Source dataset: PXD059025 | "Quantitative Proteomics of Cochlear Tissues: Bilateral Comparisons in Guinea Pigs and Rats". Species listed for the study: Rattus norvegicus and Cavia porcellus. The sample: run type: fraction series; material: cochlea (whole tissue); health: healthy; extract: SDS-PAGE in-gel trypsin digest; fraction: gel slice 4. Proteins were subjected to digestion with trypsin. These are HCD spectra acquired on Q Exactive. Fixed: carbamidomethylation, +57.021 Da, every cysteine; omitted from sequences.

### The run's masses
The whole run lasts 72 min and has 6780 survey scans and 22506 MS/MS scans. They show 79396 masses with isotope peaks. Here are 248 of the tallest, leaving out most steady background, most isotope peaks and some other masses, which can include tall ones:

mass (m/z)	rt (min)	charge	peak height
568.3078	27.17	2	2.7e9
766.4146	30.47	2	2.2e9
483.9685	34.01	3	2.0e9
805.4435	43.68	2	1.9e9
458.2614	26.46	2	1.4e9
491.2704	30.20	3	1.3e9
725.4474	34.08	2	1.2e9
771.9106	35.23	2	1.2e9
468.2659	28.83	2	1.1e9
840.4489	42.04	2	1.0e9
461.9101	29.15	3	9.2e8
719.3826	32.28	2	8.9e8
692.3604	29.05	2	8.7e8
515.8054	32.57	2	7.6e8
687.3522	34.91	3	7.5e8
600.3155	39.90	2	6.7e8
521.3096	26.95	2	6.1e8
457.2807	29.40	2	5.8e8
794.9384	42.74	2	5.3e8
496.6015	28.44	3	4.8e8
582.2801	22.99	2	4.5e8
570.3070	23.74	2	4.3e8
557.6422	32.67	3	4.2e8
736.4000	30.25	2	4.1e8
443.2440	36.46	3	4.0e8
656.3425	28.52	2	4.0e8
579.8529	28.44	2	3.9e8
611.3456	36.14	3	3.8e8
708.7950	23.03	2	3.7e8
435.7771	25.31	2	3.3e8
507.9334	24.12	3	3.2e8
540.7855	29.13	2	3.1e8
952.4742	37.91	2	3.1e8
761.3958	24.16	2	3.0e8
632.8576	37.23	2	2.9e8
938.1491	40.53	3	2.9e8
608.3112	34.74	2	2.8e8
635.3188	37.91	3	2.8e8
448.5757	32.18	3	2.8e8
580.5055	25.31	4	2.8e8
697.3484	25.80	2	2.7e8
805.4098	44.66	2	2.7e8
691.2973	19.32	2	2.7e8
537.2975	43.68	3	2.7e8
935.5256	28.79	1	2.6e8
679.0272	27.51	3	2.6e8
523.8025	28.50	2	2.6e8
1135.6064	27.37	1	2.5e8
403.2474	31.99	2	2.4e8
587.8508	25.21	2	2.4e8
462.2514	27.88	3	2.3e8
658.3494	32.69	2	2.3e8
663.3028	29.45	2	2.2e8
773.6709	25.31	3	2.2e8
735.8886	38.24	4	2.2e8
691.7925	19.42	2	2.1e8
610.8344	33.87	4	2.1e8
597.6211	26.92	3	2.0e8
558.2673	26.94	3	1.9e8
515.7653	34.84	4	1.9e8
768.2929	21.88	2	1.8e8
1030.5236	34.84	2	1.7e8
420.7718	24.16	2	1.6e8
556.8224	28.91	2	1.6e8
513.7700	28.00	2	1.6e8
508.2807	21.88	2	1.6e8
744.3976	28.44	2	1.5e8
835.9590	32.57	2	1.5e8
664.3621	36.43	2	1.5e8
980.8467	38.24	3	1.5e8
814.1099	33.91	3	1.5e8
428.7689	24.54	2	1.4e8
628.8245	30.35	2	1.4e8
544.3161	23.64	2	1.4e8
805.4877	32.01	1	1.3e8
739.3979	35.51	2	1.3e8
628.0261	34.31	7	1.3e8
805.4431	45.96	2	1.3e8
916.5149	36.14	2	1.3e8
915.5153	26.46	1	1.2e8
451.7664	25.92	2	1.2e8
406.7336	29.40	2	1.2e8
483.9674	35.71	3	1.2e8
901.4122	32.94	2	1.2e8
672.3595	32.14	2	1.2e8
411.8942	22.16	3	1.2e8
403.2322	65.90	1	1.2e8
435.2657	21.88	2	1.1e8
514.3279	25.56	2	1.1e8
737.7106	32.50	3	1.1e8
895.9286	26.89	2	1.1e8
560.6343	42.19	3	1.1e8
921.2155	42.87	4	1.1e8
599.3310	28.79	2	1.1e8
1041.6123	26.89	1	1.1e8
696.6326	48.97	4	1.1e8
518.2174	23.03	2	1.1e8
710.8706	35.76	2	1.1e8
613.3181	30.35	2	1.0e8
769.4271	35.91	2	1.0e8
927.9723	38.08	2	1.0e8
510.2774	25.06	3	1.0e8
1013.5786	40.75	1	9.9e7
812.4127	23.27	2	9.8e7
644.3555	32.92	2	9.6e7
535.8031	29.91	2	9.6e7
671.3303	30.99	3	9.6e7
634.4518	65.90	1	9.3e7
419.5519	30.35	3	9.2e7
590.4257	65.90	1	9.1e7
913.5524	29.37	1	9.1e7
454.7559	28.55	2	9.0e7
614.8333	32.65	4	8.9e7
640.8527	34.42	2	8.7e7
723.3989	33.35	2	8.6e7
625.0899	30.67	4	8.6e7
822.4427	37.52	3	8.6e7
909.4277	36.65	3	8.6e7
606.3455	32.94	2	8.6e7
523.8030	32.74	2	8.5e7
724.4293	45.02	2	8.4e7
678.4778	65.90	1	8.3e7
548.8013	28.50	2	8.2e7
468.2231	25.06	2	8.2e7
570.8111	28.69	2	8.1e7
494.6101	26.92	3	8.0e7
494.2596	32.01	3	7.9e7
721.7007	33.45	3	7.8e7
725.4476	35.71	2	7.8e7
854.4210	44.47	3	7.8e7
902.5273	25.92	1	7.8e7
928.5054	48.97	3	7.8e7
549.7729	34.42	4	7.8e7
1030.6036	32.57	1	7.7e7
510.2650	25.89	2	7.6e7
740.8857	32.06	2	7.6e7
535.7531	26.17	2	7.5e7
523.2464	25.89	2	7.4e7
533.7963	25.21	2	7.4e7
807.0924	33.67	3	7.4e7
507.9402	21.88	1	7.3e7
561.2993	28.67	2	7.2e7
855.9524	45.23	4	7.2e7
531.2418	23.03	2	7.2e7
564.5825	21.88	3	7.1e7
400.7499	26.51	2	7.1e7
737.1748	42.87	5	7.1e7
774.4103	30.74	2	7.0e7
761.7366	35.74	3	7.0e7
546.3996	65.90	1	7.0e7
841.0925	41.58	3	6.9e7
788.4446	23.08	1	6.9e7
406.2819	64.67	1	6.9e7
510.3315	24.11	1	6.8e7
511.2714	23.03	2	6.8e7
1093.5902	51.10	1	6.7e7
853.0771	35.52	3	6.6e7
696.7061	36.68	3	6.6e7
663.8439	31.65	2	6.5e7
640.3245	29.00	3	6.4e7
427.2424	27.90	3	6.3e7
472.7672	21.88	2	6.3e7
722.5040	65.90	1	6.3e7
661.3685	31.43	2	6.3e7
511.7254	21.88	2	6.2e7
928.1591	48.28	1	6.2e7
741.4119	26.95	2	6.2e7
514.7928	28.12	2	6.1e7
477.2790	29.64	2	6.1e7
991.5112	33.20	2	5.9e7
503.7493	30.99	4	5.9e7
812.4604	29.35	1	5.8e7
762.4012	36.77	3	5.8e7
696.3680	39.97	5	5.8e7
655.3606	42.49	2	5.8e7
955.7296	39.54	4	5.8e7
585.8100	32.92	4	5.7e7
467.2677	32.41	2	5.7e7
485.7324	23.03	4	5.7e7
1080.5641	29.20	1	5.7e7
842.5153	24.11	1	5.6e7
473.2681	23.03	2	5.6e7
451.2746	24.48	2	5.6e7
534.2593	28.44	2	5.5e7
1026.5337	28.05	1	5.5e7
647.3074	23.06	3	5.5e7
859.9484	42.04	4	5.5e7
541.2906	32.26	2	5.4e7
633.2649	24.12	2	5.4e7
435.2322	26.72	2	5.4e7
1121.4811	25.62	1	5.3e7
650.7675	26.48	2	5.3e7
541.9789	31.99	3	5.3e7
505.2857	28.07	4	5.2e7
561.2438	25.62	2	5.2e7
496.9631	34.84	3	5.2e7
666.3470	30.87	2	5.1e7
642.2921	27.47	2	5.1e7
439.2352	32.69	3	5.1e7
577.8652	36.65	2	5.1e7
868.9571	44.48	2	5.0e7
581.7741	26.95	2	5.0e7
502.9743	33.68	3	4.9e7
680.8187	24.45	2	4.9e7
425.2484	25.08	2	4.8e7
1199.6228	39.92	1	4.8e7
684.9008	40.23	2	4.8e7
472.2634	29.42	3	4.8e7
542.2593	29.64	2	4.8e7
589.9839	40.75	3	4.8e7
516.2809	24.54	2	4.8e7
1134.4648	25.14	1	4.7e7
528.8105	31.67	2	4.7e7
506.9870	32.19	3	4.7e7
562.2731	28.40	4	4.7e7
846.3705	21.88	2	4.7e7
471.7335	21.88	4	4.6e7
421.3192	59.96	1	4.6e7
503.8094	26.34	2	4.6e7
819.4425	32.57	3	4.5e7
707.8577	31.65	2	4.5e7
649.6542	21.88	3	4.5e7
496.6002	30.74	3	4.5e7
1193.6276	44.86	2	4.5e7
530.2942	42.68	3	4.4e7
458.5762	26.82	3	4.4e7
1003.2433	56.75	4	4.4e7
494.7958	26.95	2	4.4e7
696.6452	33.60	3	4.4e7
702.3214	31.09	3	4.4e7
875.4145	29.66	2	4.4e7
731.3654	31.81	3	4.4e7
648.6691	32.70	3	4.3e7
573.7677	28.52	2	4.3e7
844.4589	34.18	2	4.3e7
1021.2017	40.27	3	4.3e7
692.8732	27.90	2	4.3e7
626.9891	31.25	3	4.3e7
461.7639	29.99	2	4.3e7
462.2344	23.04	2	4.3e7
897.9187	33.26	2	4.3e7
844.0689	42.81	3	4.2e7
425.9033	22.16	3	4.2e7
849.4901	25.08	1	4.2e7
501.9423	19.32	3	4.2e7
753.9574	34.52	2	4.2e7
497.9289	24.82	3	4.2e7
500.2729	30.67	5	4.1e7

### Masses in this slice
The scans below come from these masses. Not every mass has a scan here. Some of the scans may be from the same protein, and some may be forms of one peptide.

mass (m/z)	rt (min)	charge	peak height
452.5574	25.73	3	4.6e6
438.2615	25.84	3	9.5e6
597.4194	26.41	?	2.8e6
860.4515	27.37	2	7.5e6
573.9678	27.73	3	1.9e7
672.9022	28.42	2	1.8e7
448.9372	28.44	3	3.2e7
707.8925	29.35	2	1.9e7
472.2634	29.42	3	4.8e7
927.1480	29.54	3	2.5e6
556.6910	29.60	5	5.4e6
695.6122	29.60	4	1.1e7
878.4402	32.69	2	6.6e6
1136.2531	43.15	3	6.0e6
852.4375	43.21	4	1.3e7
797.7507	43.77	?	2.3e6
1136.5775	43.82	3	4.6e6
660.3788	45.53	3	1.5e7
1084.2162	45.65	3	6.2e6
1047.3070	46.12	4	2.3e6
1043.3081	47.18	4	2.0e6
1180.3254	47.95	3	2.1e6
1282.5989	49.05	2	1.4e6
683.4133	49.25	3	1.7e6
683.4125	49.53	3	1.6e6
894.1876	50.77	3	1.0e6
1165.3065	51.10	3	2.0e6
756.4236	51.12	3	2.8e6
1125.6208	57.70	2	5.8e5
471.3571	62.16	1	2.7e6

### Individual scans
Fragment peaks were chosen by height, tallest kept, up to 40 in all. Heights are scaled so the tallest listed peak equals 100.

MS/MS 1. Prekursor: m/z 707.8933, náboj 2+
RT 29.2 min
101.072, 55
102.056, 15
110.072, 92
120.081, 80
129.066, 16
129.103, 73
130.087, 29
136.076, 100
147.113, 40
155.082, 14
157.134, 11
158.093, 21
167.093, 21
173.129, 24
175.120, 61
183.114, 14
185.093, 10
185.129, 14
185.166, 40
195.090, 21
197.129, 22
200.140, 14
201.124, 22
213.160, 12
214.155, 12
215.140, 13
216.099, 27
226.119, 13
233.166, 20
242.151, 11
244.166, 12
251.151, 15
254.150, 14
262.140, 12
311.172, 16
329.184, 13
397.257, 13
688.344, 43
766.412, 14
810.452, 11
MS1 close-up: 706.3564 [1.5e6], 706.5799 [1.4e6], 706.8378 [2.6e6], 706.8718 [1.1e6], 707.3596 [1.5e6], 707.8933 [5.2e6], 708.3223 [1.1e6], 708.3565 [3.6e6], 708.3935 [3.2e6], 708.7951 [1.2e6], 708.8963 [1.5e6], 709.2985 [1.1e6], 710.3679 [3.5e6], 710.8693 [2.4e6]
Leading candidate: ISQLYGDLQHLK [fairly high]
Ions assigned: 147.113: y1 +K, 397.257: y3 +HL, 810.452: y7, 201.124: b2 +IS, 329.184: b3 +Q, 129.103: y1-18, 130.087: y1-17, 183.114: b2-18, 311.172: b3-18, 173.129: a2, 101.072: imm. Q, 110.072: imm. H, 136.076: imm. Y

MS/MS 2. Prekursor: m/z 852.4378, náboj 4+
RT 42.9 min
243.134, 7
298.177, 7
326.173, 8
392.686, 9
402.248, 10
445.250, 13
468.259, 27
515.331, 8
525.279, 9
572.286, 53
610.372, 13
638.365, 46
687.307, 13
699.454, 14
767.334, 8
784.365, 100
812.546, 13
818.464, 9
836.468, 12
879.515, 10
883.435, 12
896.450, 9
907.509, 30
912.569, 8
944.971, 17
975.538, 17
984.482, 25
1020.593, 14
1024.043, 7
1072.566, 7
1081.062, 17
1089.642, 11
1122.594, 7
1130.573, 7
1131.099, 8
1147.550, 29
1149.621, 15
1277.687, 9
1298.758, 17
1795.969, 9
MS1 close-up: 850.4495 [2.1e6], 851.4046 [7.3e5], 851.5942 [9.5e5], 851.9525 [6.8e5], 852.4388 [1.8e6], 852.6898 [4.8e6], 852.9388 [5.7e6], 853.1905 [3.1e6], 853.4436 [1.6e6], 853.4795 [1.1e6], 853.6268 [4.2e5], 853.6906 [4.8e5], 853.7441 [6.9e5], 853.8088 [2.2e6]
Leading candidate: RVPDGLPTALEQLYLEHNNVYTVPDSYFR [high]
Ions assigned: 572.286: y4, 687.307: y5 +D, 784.365: y6 +P, 392.686: y6(2+), 883.435: y7 +V, 984.482: y8 +T, 1147.550: y9 +Y, 468.259: b4, 525.279: b5 +G, 638.365: b6 +L, 836.468: b8 +PT, 907.509: b9 +A, 1020.593: b10 +L, 1149.621: b11 +E, 1277.687: b12 +Q, 1795.969: b16, 1024.043: b18(2+) +HN, 1081.062: b19(2+) +N, 767.334: y6-17, 818.464: b8-18, 445.250: b9-18(2+), 610.372: a6, 243.134: internal-LE, 298.177: internal-TVP

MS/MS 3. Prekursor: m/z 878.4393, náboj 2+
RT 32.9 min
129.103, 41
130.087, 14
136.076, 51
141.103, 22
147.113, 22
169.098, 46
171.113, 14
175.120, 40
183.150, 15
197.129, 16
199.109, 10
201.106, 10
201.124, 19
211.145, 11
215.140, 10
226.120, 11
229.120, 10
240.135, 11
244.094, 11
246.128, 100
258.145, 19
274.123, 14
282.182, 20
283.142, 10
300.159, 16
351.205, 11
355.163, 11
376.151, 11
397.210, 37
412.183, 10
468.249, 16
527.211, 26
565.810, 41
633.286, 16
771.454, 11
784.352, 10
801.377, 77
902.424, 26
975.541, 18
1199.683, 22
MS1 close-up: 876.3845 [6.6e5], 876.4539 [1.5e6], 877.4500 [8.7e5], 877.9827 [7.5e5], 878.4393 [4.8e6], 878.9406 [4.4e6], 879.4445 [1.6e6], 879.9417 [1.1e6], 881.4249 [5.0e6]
Leading candidate: CIPALDALTPANEDQK [fairly high]
Ions assigned: 147.113: y1 +K, 633.286: y5, 801.377: y7 +PA, 902.424: y8 +T, 274.123: b2 +CI, 129.103: y1-18, 130.087: y1-17, 258.145: y2-17, 784.352: y7-17, 246.128: a2, 282.182: internal-IPA, 283.142: internal-PAN, 300.159: internal-ALD, 397.210: internal-PALD, 412.183: internal-PANE, 468.249: internal-PALDA, 527.211: internal-PANED

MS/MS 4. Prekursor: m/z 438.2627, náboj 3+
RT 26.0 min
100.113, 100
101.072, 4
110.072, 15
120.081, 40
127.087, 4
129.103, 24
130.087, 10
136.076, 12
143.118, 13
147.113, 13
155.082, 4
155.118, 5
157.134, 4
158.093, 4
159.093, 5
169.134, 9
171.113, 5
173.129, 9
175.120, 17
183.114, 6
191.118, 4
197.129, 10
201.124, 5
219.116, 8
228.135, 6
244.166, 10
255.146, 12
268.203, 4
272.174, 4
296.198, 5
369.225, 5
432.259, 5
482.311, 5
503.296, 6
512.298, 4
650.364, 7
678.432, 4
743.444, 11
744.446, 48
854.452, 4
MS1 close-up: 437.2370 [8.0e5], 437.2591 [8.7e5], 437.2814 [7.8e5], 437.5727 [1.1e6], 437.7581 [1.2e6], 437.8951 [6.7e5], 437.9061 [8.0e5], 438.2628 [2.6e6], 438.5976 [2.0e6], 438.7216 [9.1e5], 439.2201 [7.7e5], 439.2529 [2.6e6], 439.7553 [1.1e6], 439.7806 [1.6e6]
Leading candidate: FKSPSVPVVQPK [low]
Ions assigned: 147.113: y1 +K, 244.166: y2 +P, 129.103: y1-18, 130.087: y1-17, 432.259: prec-18(3+), 101.072: imm. Q, 120.081: imm. F

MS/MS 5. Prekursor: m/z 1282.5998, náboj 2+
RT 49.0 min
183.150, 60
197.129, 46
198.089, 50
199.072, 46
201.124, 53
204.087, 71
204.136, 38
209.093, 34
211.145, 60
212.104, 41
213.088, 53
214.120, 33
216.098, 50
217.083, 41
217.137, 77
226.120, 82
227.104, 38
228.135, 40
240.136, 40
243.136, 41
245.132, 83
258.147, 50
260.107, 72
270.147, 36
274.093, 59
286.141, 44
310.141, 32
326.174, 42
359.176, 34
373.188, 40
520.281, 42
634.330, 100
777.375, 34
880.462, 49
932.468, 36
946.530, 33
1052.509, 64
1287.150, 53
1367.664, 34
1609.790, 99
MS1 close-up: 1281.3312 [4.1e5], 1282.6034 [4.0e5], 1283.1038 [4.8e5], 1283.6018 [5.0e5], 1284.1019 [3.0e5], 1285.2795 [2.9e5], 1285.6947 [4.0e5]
Leading candidate: IMQSSSEVGYDAMLGDFVNMIEK [fairly high]
Ions assigned: 520.281: y4, 634.330: y5 +N, 880.462: y7 +FV, 1052.509: y9 +GD, 1367.664: y12 +AML, 245.132: b2 +IM, 373.188: b3 +Q, 258.147: y2-18, 217.137: a2, 286.141: internal-EVG, 359.176: internal-NMI

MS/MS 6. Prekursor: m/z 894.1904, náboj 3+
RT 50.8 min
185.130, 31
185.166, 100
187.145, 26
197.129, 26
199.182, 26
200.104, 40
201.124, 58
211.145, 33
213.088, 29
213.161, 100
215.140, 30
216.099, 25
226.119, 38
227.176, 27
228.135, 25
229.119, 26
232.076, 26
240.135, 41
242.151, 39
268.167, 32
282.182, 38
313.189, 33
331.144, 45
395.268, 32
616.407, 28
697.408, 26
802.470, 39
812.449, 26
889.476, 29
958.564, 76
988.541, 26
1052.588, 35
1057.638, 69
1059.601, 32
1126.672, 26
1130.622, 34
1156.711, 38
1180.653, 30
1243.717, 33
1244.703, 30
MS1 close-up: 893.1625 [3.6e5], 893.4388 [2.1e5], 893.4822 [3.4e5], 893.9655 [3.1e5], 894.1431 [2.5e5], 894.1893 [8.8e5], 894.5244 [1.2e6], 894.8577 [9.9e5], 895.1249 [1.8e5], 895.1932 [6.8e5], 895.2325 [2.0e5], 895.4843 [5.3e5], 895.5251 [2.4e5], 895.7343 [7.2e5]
Leading candidate: VLLSVACVLAQEQLVVGVADKDLLK [fairly high]
Ions assigned: 187.145: y3(2+) +LLK, 616.407: y5 +KD, 802.470: y7 +AD, 958.564: y9 +GV, 1057.638: y10 +V, 1156.711: y11 +V, 213.161: b2 +VL, 395.268: b4-18, 185.166: a2, 228.135: internal-GVA, 313.189: internal-LAQ, 331.144: internal-VAC

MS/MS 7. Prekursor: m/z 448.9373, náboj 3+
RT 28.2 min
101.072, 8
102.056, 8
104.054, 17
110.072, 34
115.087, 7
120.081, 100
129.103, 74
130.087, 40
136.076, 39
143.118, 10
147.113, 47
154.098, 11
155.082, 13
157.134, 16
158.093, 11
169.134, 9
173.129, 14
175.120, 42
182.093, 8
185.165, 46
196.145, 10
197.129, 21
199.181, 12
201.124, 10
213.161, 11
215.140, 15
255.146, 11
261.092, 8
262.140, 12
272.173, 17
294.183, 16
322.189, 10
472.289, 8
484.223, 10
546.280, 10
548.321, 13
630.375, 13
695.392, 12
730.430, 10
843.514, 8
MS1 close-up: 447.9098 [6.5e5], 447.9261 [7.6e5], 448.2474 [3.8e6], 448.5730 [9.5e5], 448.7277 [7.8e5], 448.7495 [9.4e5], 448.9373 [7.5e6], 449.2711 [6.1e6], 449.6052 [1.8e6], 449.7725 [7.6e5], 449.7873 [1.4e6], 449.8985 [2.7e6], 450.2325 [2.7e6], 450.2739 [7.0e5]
Leading candidate: VILEYRPVIDK [fairly high]
Ions assigned: 147.113: y1 +K, 262.140: y2 +D, 213.161: b2 +VI, 129.103: y1-18, 130.087: y1-17, 185.165: a2, 102.056: imm. E, 136.076: imm. Y

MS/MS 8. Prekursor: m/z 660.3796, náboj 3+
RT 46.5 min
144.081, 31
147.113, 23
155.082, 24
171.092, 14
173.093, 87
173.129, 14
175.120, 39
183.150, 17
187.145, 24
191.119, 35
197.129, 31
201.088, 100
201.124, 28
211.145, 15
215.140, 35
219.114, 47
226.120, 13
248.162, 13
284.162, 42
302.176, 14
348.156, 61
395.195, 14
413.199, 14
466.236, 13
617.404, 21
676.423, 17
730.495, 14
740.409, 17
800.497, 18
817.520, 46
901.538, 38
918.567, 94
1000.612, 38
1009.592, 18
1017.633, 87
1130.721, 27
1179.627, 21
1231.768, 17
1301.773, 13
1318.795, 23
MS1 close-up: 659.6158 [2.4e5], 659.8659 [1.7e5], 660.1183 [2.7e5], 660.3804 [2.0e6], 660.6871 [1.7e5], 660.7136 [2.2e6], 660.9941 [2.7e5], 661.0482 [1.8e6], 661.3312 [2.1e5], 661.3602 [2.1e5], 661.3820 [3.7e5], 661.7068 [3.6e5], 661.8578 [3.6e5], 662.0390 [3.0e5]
Leading candidate: not identified

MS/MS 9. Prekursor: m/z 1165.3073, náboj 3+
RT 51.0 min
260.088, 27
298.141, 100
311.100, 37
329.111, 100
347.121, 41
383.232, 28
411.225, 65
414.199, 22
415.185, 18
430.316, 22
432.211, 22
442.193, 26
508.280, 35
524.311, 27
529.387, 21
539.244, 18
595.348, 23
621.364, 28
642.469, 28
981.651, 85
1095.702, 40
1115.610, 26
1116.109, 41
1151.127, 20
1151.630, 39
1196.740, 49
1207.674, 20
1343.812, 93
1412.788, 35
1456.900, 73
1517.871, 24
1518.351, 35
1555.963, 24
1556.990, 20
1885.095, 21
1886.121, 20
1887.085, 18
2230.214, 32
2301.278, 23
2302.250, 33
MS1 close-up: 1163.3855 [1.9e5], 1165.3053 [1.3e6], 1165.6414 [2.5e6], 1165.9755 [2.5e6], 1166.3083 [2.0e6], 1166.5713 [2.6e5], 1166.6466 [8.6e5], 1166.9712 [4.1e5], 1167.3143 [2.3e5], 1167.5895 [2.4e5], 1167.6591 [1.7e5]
Leading candidate: SDGSIPLPAEILAGGCAGGSQVIFTNPLEIVK[+14.0157]IR [fairly high]
Ions assigned: 430.316: y3 +K[+14.0157]IR, 529.387: y4 +V, 642.469: y5 +I, 981.651: y8 +PLE, 1095.702: y9 +N, 1196.740: y10 +T, 1343.812: y11 +F, 1456.900: y12 +I, 1555.963: y13 +V, 1885.095: y17, 2230.214: y21, 1115.610: y21(2+), 2301.278: y22 +A, 1151.127: y22(2+), 1207.674: y23(2+) +L, 1412.788: y27(2+), 1517.871: y29(2+) +PL, 260.088: b3 +SDG, 347.121: b4 +S, 329.111: b4-18, 442.193: b5-18, 539.244: b6-18, 298.141: internal-PAE, 411.225: internal-LPAE, 508.280: internal-PLPAE, 524.311: internal-PAEIL, 595.348: internal-PAEILA, 621.364: internal-PLPAEI, 1116.109: y21(2+)+i, 1151.630: y22(2+)+i

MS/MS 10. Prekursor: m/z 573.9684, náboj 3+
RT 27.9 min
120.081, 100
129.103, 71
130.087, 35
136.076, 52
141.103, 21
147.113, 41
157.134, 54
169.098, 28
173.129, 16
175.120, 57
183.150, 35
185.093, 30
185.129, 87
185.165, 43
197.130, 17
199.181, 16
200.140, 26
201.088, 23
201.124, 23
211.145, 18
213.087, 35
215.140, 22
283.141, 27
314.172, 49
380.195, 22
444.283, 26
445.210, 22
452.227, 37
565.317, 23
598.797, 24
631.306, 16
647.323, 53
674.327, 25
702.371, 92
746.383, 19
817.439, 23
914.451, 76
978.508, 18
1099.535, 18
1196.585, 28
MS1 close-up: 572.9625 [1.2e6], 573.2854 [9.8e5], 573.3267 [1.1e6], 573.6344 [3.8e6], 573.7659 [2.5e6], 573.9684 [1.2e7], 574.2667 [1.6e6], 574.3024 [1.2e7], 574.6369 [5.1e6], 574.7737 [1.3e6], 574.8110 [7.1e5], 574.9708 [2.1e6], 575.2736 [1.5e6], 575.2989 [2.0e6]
Leading candidate: IAELPPANPDHIGGYR [high]
Ions assigned: 175.120: y1 +R, 452.227: y4 +GGY, 565.317: y5 +I, 702.371: y6 +H, 914.451: y8 +PD, 1099.535: y10 +AN, 1196.585: y11 +P, 598.797: y11(2+), 647.323: y12(2+) +P, 185.129: b2 +IA, 314.172: b3 +E, 157.134: a2, 141.103: internal-PA-28, 169.098: internal-PA, 183.150: internal-LP-28, 185.093: internal-PD-28, 201.088: internal-AE, 211.145: internal-LP, 213.087: internal-PD, 283.141: internal-PAN, 380.195: internal-PPAN, 136.076: imm. Y

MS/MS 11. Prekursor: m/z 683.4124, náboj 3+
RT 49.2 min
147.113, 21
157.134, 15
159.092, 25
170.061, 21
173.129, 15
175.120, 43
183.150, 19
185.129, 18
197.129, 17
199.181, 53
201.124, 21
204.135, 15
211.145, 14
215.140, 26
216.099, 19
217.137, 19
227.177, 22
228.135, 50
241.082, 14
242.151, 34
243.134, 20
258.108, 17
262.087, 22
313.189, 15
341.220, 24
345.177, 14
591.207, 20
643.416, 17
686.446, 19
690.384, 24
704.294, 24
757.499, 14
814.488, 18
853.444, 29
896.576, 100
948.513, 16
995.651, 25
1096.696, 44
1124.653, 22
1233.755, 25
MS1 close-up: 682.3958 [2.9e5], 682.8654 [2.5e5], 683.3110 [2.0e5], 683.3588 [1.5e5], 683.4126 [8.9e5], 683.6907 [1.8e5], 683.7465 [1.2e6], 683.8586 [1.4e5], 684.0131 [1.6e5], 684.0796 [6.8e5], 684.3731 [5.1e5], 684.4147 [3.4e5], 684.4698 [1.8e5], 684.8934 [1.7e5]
Leading candidate: ILQALEFHTVPLWLLVR [fairly high]
Ions assigned: 175.120: y1 +R, 686.446: y5, 896.576: y7 +PL, 995.651: y8 +V, 1096.696: y9 +T, 1233.755: y10 +H, 227.177: b2 +IL, 199.181: a2, 313.189: internal-LQA, 159.092: imm. W

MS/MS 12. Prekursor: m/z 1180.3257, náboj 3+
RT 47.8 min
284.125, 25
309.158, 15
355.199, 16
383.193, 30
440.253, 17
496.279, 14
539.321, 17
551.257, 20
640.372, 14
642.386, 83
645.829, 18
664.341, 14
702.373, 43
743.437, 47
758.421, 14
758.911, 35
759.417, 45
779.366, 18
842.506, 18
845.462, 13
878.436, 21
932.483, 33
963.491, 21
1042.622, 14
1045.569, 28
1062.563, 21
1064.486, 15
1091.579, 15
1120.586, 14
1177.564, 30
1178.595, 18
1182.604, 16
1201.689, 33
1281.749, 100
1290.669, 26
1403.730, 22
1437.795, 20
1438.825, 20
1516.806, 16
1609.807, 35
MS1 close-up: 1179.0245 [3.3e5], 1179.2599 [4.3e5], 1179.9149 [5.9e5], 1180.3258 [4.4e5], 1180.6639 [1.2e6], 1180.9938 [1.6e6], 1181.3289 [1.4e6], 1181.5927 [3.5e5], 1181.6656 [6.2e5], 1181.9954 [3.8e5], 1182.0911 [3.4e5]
Leading candidate: LLLADENGHVGGINLLAAGAMAGVPAASLVTPADVIK [fairly high]
Ions assigned: 642.386: y6, 743.437: y7 +T, 842.506: y8 +V, 1042.622: y10 +SL, 1281.749: y13 +PAA, 963.491: b9, 1062.563: b10 +V, 1403.730: b14, 702.373: b14(2+), 1516.806: b15 +L, 758.911: b15(2+), 1201.689: y26-18(2+), 1120.586: b24-18(2+), 284.125: internal-PAD, 383.193: internal-PADV, 440.253: internal-PAASL, 496.279: internal-PADVI, 539.321: internal-PAASLV, 759.417: b15(2+)+i

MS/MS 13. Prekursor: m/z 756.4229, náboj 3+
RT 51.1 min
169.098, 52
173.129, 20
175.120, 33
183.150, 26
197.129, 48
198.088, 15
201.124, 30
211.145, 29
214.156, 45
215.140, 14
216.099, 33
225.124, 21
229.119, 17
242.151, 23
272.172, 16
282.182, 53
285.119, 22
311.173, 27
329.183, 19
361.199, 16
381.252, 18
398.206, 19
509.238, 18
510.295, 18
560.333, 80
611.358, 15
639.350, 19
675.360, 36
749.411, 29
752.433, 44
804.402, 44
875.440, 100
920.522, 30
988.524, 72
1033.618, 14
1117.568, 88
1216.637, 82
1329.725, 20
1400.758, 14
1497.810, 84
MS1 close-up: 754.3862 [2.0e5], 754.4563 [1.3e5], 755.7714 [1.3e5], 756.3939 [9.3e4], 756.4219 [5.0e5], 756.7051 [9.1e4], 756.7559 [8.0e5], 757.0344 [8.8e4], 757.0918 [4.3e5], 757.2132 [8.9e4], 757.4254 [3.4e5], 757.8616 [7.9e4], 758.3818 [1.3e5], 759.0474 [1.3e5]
Leading candidate: QLSQSLLPAIVELAEDAKWR [high]
Ions assigned: 175.120: y1 +R, 361.199: y2 +W, 560.333: y4 +AK, 675.360: y5 +D, 804.402: y6 +E, 875.440: y7 +A, 988.524: y8 +L, 1117.568: y9 +E, 1216.637: y10 +V, 1329.725: y11 +I, 1400.758: y12 +A, 1497.810: y13 +P, 749.411: y13(2+), 242.151: b2 +QL, 329.183: b3 +S, 225.124: b2-17, 311.173: b3-18, 639.350: b6-18, 752.433: b7-18, 920.522: b9-18, 214.156: a2, 169.098: internal-PA, 173.129: internal-LS-28, 183.150: internal-LP-28, 198.088: internal-SQ-18, 201.124: internal-LS, 211.145: internal-LP, 216.099: internal-SQ, 229.119: internal-VE, 282.182: internal-LPA, 381.252: internal-PAIV, 510.295: internal-PAIVE

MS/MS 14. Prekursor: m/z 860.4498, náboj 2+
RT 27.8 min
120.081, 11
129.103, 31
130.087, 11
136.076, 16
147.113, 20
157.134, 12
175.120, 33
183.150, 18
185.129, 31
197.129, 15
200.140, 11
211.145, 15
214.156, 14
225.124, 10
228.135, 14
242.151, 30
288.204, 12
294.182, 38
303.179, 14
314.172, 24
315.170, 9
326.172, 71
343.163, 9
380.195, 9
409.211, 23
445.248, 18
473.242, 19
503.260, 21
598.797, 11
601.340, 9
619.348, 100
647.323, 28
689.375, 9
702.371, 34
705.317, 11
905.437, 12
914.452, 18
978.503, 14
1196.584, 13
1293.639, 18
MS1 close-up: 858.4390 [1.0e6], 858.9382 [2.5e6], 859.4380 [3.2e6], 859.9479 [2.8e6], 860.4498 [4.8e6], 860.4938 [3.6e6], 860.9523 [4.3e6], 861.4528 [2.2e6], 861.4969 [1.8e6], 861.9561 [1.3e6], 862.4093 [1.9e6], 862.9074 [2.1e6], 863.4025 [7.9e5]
The same neutral mass as scan 10, at another charge and at about the same time. The peaks in common include scan 10's b2, b3, y1, y6, y8, y11, y11(2+) and y12(2+).
Leading candidate: IAELPPANPDHIGGYR [fairly high]
Ions assigned: 175.120: y1 +R, 702.371: y6, 914.452: y8 +PD, 1196.584: y11 +PAN, 598.797: y11(2+), 1293.639: y12 +P, 647.323: y12(2+), 185.129: b2 +IA, 314.172: b3 +E, 157.134: a2, 228.135: internal-IGG, 380.195: internal-PPAN, 136.076: imm. Y

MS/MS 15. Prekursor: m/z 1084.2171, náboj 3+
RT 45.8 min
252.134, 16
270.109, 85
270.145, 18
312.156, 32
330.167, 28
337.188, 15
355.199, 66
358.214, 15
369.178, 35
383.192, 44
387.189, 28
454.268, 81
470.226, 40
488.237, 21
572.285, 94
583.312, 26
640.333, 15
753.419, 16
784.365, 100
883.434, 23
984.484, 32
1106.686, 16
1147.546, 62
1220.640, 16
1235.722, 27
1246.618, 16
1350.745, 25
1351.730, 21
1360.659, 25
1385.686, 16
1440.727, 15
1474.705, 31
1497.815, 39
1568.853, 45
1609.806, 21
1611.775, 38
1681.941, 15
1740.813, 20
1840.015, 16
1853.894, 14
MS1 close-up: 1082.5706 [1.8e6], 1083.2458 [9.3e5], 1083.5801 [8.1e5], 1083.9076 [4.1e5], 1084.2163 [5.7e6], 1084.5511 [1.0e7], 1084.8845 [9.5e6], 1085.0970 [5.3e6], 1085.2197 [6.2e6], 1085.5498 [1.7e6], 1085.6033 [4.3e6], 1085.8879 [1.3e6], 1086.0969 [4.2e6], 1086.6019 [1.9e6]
Against scan 2, the neutral mass is about 156.09 Da lighter. Recurring here: that scan's y4, y6, y7, y8 and y9. Moved by the same mass: that scan's b5 to 369.178 (b4 here).
Leading candidate: VPDGLPTALEQLYLEHNNVYTVPDSYFR [fairly high]
Ions assigned: 572.285: y4, 784.365: y6 +PD, 883.434: y7 +V, 984.484: y8 +T, 1147.546: y9 +Y, 1246.618: y10 +V, 1360.659: y11 +N, 1474.705: y12 +N, 1611.775: y13 +H, 1740.813: y14 +E, 1853.894: y15 +L, 312.156: b3 +VPD, 369.178: b4 +G, 252.134: internal-PTA-18, 270.109: internal-PDG, 270.145: internal-PTA, 383.192: internal-PDGL, 640.333: internal-PTALEQ

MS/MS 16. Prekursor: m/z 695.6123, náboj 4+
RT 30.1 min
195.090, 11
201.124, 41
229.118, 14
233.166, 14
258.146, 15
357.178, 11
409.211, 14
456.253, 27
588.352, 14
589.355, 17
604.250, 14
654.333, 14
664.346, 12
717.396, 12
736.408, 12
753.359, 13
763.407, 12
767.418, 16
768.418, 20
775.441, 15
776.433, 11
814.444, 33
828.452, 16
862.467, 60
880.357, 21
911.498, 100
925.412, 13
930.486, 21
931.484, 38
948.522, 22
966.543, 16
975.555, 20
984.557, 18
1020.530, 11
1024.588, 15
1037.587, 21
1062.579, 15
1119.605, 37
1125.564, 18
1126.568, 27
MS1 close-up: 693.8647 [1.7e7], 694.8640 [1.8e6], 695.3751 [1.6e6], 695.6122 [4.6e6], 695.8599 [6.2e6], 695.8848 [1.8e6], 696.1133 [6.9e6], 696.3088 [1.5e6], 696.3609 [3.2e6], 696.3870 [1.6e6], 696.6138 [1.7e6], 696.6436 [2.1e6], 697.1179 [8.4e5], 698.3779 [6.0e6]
Leading candidate: GCGPEKDHVFLQLHHLPPEQLATR [low]
Ions assigned: 588.352: y5, 717.396: y6 +E, 814.444: y7 +P, 911.498: y8 +P, 456.253: y8(2+), 1024.588: y9 +L

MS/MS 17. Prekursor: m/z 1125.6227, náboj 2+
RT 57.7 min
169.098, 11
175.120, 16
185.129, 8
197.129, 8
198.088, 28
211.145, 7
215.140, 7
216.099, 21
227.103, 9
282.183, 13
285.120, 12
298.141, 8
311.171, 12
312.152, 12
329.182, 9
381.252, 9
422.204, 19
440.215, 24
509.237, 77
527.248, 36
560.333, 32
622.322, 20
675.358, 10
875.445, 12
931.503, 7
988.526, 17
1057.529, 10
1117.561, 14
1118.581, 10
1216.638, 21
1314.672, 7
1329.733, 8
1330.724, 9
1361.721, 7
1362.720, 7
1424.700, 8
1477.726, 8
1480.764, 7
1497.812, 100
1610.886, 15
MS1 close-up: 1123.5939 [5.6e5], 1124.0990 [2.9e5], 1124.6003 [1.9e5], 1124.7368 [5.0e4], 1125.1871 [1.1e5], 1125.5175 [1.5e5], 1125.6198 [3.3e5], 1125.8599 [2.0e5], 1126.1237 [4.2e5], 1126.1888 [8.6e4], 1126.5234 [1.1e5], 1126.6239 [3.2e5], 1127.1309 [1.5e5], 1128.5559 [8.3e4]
Relative to scan 13, this peptide measures about 17.02 Da lighter. Recurring here: scan 13's y4, y5, y7, y8, y9, y10, y11 and y13.
Leading candidate: [-17.0265]-QLSQSLLPAIVELAEDAKWR [high]
Ions assigned: 175.120: y1 +R, 560.333: y4 +AKW, 675.358: y5 +D, 875.445: y7 +AE, 988.526: y8 +L, 1117.561: y9 +E, 1216.638: y10 +V, 1329.733: y11 +I, 1497.812: y13 +PA, 1610.886: y14 +L, 440.215: b4, 527.248: b5 +S, 422.204: b4-18, 509.237: b5-18, 622.322: b6-18, 197.129: a2, 169.098: internal-PA, 185.129: internal-AI, 198.088: internal-SQ-18, 211.145: internal-LP, 216.099: internal-SQ, 282.183: internal-LPA, 311.171: internal-LSQ-18, 329.182: internal-LSQ, 381.252: internal-PAIV

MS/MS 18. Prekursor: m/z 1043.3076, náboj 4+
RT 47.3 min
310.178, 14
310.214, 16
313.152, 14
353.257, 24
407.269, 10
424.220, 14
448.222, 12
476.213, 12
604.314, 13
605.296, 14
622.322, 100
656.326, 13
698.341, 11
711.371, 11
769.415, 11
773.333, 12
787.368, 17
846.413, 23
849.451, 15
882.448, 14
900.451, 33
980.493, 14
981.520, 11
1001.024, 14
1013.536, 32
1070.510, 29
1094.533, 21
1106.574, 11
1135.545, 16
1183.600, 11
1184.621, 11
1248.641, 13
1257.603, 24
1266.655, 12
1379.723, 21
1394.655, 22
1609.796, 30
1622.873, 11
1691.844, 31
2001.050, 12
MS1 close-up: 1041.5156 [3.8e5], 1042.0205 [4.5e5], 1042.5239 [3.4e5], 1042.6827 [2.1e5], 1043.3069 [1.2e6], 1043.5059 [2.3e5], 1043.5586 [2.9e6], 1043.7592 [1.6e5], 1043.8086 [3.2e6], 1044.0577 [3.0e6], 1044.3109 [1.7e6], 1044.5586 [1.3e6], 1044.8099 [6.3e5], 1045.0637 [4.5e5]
Leading candidate: LPGISETAMIFAGVDVTKEPIPVLPTVHYNMGGIPTNYK [fairly high]
Ions assigned: 310.178: y2 +YK, 424.220: y3 +N, 622.322: y5 +PT, 849.451: y8 +GGI, 980.493: y9 +M, 1094.533: y10 +N, 1257.603: y11 +Y, 1394.655: y12 +H, 1691.844: y15 +PTV, 846.413: y15(2+), 2001.050: y18 +PVL, 1001.024: y18(2+), 769.415: b8, 900.451: b9 +M, 1013.536: b10 +I, 604.314: y5-18, 605.296: y5-17, 882.448: b9-18, 310.214: internal-IPV, 313.152: internal-PTN, 407.269: internal-PIPV, 476.213: internal-PTNY

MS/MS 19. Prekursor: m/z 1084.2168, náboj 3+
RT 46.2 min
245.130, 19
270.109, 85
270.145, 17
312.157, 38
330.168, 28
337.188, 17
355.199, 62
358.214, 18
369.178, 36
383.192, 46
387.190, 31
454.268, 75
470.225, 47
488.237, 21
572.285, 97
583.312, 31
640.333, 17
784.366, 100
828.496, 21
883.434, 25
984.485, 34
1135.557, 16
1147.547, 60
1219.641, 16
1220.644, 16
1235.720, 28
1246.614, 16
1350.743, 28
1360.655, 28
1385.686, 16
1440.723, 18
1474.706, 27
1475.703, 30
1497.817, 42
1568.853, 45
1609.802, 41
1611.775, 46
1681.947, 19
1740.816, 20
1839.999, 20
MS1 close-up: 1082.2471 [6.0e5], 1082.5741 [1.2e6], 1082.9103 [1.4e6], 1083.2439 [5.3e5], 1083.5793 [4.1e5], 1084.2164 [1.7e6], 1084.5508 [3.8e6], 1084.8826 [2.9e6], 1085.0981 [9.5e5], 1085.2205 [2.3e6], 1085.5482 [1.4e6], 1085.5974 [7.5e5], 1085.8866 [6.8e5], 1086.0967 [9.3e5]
Same precursor as scan 15 and at about the same time. Recurring here: scan 15's y7, y8, y9, y10, y11, y12, y13 and y14.
Leading candidate: VPDGLPTALEQLYLEHNNVYTVPDSYFR [fairly high]
Ions assigned: 572.285: y4, 784.366: y6 +PD, 883.434: y7 +V, 984.485: y8 +T, 1147.547: y9 +Y, 1246.614: y10 +V, 1360.655: y11 +N, 1474.706: y12 +N, 1611.775: y13 +H, 1740.816: y14 +E, 312.157: b3 +VPD, 369.178: b4 +G, 270.109: internal-PDG, 270.145: internal-PTA, 383.192: internal-PDGL, 640.333: internal-PTALEQ, 1475.703: y12+i

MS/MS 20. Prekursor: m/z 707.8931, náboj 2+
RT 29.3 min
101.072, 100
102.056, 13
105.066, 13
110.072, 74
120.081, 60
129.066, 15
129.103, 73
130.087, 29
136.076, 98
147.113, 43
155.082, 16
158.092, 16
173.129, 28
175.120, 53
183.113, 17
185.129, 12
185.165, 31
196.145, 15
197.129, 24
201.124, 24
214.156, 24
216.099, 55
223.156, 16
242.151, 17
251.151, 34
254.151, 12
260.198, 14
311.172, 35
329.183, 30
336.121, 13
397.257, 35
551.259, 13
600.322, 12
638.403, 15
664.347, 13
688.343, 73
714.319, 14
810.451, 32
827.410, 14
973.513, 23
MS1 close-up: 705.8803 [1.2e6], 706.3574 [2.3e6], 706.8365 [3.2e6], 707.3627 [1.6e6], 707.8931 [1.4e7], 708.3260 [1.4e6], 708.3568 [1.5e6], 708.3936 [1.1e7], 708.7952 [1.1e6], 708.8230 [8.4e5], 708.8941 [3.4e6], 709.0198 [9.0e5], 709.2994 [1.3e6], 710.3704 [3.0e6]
The same precursor as scan 1 and at about the same time. Recurring here: that scan's b2, b3, y1, y3 and y7.
Leading candidate: ISQLYGDLQHLK [high]
Ions assigned: 147.113: y1 +K, 260.198: y2 +L, 397.257: y3 +H, 638.403: y5 +LQ, 810.451: y7 +GD, 973.513: y8 +Y, 201.124: b2 +IS, 329.183: b3 +Q, 129.103: y1-18, 130.087: y1-17, 183.113: b2-18, 311.172: b3-18, 173.129: a2, 336.121: internal-YGD, 101.072: imm. Q, 110.072: imm. H, 136.076: imm. Y

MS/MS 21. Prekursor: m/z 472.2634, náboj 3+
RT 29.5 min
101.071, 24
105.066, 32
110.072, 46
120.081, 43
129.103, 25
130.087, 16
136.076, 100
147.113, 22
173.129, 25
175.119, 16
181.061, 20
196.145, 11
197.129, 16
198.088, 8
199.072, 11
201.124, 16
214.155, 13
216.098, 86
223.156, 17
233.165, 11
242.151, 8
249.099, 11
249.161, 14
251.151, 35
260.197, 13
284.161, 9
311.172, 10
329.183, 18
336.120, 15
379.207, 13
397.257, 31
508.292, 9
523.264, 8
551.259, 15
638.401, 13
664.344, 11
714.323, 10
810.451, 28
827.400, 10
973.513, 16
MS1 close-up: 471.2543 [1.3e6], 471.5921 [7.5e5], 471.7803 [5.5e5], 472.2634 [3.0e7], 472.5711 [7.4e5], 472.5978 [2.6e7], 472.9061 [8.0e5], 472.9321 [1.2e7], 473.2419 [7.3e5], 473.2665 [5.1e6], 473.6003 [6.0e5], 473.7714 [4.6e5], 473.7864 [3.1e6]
Same neutral mass as scan 20, at another charge and at about the same time. Recurring here: scan 20's b2, b3, y1, y2, y3, y5, y7 and y8.
Leading candidate: ISQLYGDLQHLK [high]
Ions assigned: 147.113: y1 +K, 260.197: y2 +L, 397.257: y3 +H, 638.401: y5 +LQ, 810.451: y7 +GD, 973.513: y8 +Y, 201.124: b2 +IS, 329.183: b3 +Q, 129.103: y1-18, 130.087: y1-17, 508.292: y4-17, 311.172: b3-18, 173.129: a2, 198.088: internal-SQ-18, 214.155: internal-QL-28, 216.098: internal-SQ, 223.156: internal-HL-28, 242.151: internal-QL, 251.151: internal-HL, 336.120: internal-YGD, 379.207: internal-LQH, 101.071: imm. Q, 110.072: imm. H, 136.076: imm. Y

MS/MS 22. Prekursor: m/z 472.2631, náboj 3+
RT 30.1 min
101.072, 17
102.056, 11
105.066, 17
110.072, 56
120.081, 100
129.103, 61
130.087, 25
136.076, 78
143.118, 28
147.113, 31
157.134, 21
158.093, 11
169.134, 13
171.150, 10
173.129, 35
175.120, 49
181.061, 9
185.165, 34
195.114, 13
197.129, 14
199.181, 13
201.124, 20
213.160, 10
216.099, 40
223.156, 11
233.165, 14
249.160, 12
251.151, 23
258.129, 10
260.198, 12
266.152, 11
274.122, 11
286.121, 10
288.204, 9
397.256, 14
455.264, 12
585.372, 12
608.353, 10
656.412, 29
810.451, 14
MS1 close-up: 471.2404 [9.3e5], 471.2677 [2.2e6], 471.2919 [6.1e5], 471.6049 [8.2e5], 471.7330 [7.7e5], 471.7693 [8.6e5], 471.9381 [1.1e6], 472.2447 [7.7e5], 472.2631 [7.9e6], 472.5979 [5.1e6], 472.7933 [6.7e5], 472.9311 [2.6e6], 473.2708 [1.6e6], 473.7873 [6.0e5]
The same precursor as scan 21. Recurring here: scan 21's b2, y1, y2, y3 and y7.
Leading candidate: ISQLYGDLQHLK [fairly high]
Ions assigned: 147.113: y1 +K, 260.198: y2 +L, 397.256: y3 +H, 810.451: y7, 201.124: b2 +IS, 129.103: y1-18, 130.087: y1-17, 173.129: a2, 101.072: imm. Q, 110.072: imm. H, 136.076: imm. Y

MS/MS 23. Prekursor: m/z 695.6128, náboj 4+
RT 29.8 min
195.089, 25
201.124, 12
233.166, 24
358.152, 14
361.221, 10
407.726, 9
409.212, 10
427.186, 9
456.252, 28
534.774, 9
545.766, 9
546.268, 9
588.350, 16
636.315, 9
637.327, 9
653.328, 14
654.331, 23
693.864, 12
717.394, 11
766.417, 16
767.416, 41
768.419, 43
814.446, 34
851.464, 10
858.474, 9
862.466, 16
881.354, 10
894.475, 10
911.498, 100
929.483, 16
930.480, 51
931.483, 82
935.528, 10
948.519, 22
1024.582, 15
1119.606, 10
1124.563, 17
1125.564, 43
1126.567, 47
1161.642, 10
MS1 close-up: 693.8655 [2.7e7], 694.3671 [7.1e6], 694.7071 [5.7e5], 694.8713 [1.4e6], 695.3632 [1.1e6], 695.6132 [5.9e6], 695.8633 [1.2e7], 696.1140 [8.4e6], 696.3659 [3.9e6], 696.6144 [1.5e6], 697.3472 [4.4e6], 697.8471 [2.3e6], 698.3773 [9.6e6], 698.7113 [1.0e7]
Leading candidate: GCGPEKDHVFLQLHHLPPEQLATR [fairly high]
Ions assigned: 588.350: y5, 717.394: y6 +E, 814.446: y7 +P, 407.726: y7(2+), 911.498: y8 +P, 456.252: y8(2+), 1024.582: y9 +L, 1161.642: y10 +H, 881.354: b8, 894.475: y8-17

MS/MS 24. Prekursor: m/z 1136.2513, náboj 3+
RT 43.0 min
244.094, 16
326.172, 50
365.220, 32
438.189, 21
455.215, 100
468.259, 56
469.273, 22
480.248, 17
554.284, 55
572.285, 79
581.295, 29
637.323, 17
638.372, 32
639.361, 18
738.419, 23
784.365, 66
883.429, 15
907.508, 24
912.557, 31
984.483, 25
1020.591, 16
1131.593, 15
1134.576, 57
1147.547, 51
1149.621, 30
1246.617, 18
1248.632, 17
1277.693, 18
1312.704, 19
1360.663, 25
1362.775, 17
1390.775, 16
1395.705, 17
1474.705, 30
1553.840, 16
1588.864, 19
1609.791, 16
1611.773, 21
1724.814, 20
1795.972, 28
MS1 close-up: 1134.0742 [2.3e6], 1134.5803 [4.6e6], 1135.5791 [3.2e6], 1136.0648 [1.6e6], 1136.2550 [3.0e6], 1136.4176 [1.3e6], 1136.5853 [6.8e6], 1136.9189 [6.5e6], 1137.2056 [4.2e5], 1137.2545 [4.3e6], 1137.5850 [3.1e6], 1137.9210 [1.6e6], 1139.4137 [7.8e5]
Same neutral mass as scan 2, at another charge and at about the same time. Recurring here: scan 2's b11, b12, b16, y4, y6, y7, y8 and y9.
Leading candidate: RVPDGLPTALEQLYLEHNNVYTVPDSYFR [high]
Ions assigned: 572.285: y4, 784.365: y6 +PD, 883.429: y7 +V, 984.483: y8 +T, 1147.547: y9 +Y, 1246.617: y10 +V, 1360.663: y11 +N, 1474.705: y12 +N, 1611.773: y13 +H, 468.259: b4, 638.372: b6 +GL, 907.508: b9 +PTA, 1020.591: b10 +L, 1149.621: b11 +E, 1277.693: b12 +Q, 1390.775: b13 +L, 1553.840: b14 +Y, 1795.972: b16 +LE, 1362.775: a13, 480.248: internal-PDGLP, 581.295: internal-PDGLPT

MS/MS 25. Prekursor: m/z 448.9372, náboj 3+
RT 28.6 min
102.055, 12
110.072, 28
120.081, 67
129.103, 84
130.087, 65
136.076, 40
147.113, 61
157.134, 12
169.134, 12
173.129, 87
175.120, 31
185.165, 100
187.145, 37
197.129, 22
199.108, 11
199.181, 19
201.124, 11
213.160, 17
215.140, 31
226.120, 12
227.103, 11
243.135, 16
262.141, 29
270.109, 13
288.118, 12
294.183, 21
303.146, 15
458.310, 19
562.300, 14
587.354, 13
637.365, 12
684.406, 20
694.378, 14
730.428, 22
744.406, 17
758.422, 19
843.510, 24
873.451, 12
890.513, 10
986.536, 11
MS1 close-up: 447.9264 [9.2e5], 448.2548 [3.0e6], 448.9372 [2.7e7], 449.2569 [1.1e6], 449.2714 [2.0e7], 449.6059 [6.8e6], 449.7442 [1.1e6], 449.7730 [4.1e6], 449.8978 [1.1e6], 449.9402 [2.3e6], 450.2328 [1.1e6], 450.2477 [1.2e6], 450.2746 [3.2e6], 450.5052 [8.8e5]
The same precursor as scan 7 and at about the same time. Recurring here: scan 7's b2, y1 and y2.
Leading candidate: VILEYRPVIDK [fairly high]
Ions assigned: 147.113: y1 +K, 262.141: y2 +D, 890.513: y7, 213.160: b2 +VI, 129.103: y1-18, 130.087: y1-17, 185.165: a2, 562.300: internal-LEYR, 102.055: imm. E, 136.076: imm. Y

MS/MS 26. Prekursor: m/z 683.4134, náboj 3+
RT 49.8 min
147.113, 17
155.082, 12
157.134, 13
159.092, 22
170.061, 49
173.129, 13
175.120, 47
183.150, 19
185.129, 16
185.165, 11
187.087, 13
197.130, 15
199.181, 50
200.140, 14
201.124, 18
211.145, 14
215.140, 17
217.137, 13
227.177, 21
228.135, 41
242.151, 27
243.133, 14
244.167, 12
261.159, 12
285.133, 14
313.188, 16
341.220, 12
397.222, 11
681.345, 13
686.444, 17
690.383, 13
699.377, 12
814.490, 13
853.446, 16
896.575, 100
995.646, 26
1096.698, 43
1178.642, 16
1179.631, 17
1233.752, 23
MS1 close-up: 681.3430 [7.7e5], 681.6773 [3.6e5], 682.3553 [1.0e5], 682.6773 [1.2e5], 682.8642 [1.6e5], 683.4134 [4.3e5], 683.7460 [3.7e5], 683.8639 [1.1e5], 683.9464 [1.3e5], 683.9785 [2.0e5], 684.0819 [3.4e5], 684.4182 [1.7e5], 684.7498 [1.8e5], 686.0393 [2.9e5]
Same precursor as scan 11. Shared peaks include scan 11's b2, y1, y5, y7, y8, y9 and y10.
Leading candidate: ILQALEFHTVPLWLLVR [fairly high]
Ions assigned: 175.120: y1 +R, 686.444: y5, 896.575: y7 +PL, 995.646: y8 +V, 1096.698: y9 +T, 1233.752: y10 +H, 227.177: b2 +IL, 199.181: a2, 157.134: internal-AL-28, 173.129: internal-TV-28, 183.150: internal-PL-28, 185.129: internal-AL, 197.130: internal-VP, 201.124: internal-TV, 211.145: internal-PL, 215.140: internal-LE-28, 242.151: internal-LQ, 243.133: internal-LE, 313.188: internal-LQA, 397.222: internal-PLW, 159.092: imm. W

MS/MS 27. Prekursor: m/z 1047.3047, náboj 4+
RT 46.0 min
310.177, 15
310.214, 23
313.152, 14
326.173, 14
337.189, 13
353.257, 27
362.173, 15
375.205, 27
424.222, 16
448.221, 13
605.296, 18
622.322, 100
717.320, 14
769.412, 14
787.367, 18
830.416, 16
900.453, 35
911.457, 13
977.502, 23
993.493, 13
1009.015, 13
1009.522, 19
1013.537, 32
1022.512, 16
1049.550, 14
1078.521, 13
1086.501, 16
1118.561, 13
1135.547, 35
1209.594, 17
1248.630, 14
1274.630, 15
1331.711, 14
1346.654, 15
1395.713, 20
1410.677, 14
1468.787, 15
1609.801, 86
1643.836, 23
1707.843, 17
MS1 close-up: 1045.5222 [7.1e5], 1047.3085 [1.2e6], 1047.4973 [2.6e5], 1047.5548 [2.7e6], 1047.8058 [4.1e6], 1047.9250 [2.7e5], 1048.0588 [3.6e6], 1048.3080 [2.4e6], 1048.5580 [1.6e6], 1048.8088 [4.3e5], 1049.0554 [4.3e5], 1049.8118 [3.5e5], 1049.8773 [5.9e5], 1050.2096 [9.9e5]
Compared with scan 18, the neutral mass is about 15.99 Da heavier. The peaks in common include that scan's b8, b9, b10, y2, y3 and y5. Moved by the same mass, divided by the ion's charge: that scan's y18(2+) to 1009.015.
Leading candidate: LPGISETAMIFAGVDVTKEPIPVLPTVHYNM[+15.9949]GGIPTNYK [low]
Ions assigned: 310.177: y2 +YK, 424.222: y3 +N, 622.322: y5 +PT, 1009.015: y18(2+), 1009.522: y28(3+), 769.412: b8, 900.453: b9 +M, 1013.537: b10 +I, 605.296: y5-17, 1209.594: y11-64, 1346.654: y12-64, 310.214: internal-IPV, 313.152: internal-PTN, 375.205: internal-FAGV

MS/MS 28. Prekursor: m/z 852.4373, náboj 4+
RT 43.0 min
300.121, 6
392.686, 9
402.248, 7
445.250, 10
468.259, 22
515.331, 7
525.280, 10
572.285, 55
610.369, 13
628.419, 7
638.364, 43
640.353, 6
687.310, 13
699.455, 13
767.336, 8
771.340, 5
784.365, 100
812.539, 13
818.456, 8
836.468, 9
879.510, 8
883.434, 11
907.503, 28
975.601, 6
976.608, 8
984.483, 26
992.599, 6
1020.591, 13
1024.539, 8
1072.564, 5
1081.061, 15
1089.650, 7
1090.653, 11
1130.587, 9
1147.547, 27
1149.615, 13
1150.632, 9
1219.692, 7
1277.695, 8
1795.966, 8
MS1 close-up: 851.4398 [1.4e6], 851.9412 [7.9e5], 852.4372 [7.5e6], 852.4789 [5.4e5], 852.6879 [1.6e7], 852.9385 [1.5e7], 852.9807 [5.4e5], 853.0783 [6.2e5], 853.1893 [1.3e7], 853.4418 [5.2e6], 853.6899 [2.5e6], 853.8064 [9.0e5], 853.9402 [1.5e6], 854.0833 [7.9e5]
The same precursor as scan 2 and at about the same time. The peaks in common include that scan's b19(2+), y4, y5, y6, y6(2+), y7, y8 and y9.
Leading candidate: RVPDGLPTALEQLYLEHNNVYTVPDSYFR [high]
Ions assigned: 572.285: y4, 687.310: y5 +D, 784.365: y6 +P, 392.686: y6(2+), 883.434: y7 +V, 984.483: y8 +T, 1147.547: y9 +Y, 468.259: b4, 525.280: b5 +G, 638.364: b6 +L, 836.468: b8 +PT, 907.503: b9 +A, 1020.591: b10 +L, 1277.695: b12 +EQ, 1795.966: b16, 1081.061: b19(2+) +HNN, 1130.587: b20(2+) +V, 767.336: y6-17, 818.456: b8-18, 445.250: b9-18(2+), 610.369: a6, 879.510: a9, 992.599: a10, 300.121: internal-PDS

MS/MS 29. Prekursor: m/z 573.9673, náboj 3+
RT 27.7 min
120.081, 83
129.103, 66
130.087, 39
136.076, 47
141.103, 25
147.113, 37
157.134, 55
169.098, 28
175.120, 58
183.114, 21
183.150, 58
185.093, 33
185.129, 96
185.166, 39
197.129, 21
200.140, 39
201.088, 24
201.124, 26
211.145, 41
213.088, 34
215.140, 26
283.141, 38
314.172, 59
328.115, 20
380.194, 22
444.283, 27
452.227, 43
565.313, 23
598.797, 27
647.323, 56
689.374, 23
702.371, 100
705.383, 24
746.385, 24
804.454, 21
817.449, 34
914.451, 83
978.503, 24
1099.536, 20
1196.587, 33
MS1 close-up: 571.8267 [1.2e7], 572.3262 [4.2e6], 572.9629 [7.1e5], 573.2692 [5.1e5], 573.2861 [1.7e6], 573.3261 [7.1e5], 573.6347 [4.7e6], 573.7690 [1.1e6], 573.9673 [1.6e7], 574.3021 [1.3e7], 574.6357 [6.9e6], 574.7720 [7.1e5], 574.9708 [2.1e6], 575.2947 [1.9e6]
Same precursor as scan 10 and at about the same time. Recurring here: scan 10's y4, y5, y6, y8, y10, y11, y11(2+) and y12(2+).
Leading candidate: IAELPPANPDHIGGYR [high]
Ions assigned: 175.120: y1 +R, 452.227: y4 +GGY, 565.313: y5 +I, 702.371: y6 +H, 914.451: y8 +PD, 1099.536: y10 +AN, 1196.587: y11 +P, 598.797: y11(2+), 647.323: y12(2+) +P, 185.129: b2 +IA, 314.172: b3 +E, 157.134: a2, 141.103: internal-PA-28, 169.098: internal-PA, 183.150: internal-LP-28, 185.093: internal-PD-28, 201.088: internal-AE, 211.145: internal-LP, 213.088: internal-PD, 283.141: internal-PAN, 380.194: internal-PPAN, 136.076: imm. Y

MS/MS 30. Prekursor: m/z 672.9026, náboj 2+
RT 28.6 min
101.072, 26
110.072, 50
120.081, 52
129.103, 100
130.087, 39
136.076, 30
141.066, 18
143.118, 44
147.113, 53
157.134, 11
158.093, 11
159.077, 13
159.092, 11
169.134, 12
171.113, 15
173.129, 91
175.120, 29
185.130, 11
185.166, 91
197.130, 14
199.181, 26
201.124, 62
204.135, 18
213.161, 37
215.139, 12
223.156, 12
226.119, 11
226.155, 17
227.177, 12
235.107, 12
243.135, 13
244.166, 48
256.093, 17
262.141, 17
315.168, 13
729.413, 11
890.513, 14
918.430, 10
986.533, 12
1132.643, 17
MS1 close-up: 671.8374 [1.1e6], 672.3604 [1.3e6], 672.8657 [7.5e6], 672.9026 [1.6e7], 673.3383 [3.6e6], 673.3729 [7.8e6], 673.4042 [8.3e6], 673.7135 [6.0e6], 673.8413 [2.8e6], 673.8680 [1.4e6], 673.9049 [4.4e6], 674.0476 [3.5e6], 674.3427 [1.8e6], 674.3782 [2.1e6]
The same neutral mass as scan 7, at another charge and at about the same time. Shared peaks include scan 7's b2, y1 and y2.
Leading candidate: VILEYRPVIDK [fairly high]
Ions assigned: 147.113: y1 +K, 262.141: y2 +D, 890.513: y7, 1132.643: y9 +LE, 213.161: b2 +VI, 129.103: y1-18, 130.087: y1-17, 185.166: a2, 136.076: imm. Y

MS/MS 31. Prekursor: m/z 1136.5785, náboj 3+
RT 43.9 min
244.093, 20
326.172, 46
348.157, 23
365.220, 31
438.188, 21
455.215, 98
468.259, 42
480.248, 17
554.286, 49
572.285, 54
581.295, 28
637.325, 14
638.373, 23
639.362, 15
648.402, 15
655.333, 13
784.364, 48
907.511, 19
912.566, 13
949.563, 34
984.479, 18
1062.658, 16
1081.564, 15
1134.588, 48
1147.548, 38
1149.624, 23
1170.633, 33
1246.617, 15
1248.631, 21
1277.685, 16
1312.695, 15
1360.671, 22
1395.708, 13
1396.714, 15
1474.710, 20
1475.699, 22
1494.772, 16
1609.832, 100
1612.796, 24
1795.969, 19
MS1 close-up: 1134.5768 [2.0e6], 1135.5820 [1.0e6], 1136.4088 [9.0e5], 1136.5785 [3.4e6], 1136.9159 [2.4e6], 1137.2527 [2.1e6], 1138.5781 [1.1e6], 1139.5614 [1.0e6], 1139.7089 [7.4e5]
Compared with scan 24, the neutral mass is about 0.98 Da heavier. Shared peaks include that scan's b12, b16, y4, y6, y8, y9, y10 and y11. Shifted by that mass: that scan's y12 to 1475.699.
Leading candidate: RVPDGLPTALEQLYLEHN[+0.9840]NVYTVPDSYFR [medium]; RVPDGLPTALEQLYLEHNNVYTVPDSYFR selected as M+1 [very low]; RVPDGLPTALEQLYLEHNN[+0.9840]VYTVPDSYFR [very low]
Ions assigned under the best match: 572.285: y4, 784.364: y6 +PD, 984.479: y8 +TV, 1147.548: y9 +Y, 1246.617: y10 +V, 1360.671: y11 +N, 1475.699: y12 +N[+0.9840], 468.259: b4, 638.373: b6 +GL, 907.511: b9 +PTA, 1149.624: b11 +LE, 1277.685: b12 +Q, 639.362: b12(2+), 1795.969: b16, 1081.564: b19(2+) +HN[+0.9840]N, 1312.695: b23(2+), 554.286: y4-18, 480.248: internal-PDGLP, 581.295: internal-PDGLPT

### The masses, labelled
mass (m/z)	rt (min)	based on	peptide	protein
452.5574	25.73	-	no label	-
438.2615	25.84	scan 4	FKSPSVPVVQPK (uncertain)	SLC25A12, if the peptide is right
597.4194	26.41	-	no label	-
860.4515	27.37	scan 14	IAELPPANPDHIGGYR	SLC25A12
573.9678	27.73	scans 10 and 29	IAELPPANPDHIGGYR	SLC25A12
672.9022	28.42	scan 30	VILEYRPVIDK	SDHA
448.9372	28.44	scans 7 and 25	VILEYRPVIDK	SDHA
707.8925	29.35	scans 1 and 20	ISQLYGDLQHLK	SDHA
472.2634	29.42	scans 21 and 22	ISQLYGDLQHLK	SDHA
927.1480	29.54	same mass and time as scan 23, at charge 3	GCGPEKDHVFLQLHHLPPEQLATR	SDHA
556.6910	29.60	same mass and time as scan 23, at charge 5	GCGPEKDHVFLQLHHLPPEQLATR	SDHA
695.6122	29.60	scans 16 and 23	GCGPEKDHVFLQLHHLPPEQLATR	SDHA
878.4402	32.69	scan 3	CIPALDALTPANEDQK	HSPD1
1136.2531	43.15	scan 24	RVPDGLPTALEQLYLEHNNVYTVPDSYFR	FMOD
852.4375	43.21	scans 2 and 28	RVPDGLPTALEQLYLEHNNVYTVPDSYFR	FMOD
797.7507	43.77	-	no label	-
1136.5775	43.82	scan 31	RVPDGLPTALEQLYLEHN[+0.9840]NVYTVPDSYFR (uncertain)	FMOD
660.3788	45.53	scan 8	no label	-
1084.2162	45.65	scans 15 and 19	VPDGLPTALEQLYLEHNNVYTVPDSYFR	FMOD
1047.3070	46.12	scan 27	LPGISETAMIFAGVDVTKEPIPVLPTVHYNM[+15.9949]GGIPTNYK (uncertain)	SDHA, if the peptide is right
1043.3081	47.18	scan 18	LPGISETAMIFAGVDVTKEPIPVLPTVHYNMGGIPTNYK	SDHA
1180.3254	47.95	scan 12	LLLADENGHVGGINLLAAGAMAGVPAASLVTPADVIK	SLC25A12
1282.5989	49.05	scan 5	IMQSSSEVGYDAMLGDFVNMIEK	HSPD1
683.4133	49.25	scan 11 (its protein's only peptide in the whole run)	ILQALEFHTVPLWLLVR	LGALS3BP (rests on one peptide)
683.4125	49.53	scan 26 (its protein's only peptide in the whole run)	ILQALEFHTVPLWLLVR	LGALS3BP (rests on one peptide)
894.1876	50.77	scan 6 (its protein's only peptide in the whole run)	VLLSVACVLAQEQLVVGVADKDLLK	COASY (rests on one peptide)
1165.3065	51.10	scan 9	SDGSIPLPAEILAGGCAGGSQVIFTNPLEIVK[+14.0157]IR	SLC25A12
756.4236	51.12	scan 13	QLSQSLLPAIVELAEDAKWR	Ppp2r1a
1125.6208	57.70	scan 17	[-17.0265]-QLSQSLLPAIVELAEDAKWR	Ppp2r1a
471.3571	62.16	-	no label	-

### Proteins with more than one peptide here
- Scans 1, 7, 18, 20, 21, 22, 23, 25 and 30: 4 peptides of Succinate dehydrogenase [ubiquinone] flavoprotein subunit, mitochondrial (SDHA, H0VDG4). These scans cover residues 344-406, 527-538 and 625-635 of its 652 residues. Scans 16 and 27 may belong here too.
- Scans 2, 15, 19, 24, 28 and 31: 2 peptides of Fibromodulin (FMOD, A0A286X7T9). These scans cover residues 237-265 of its 376 residues.
- Scans 3 and 5: 2 peptides of 60 kDa heat shock protein, mitochondrial (HSPD1, H0W1Z7). These scans cover residues 448-463 and 495-517 of its 574 residues.
- Scans 9, 10, 12, 14 and 29: 3 peptides of Solute carrier family 25 member 12 (SLC25A12, H0VRX2). These scans cover residues 420-453, 507-543 and 625-640 of its 678 residues. Scan 4 may belong here too.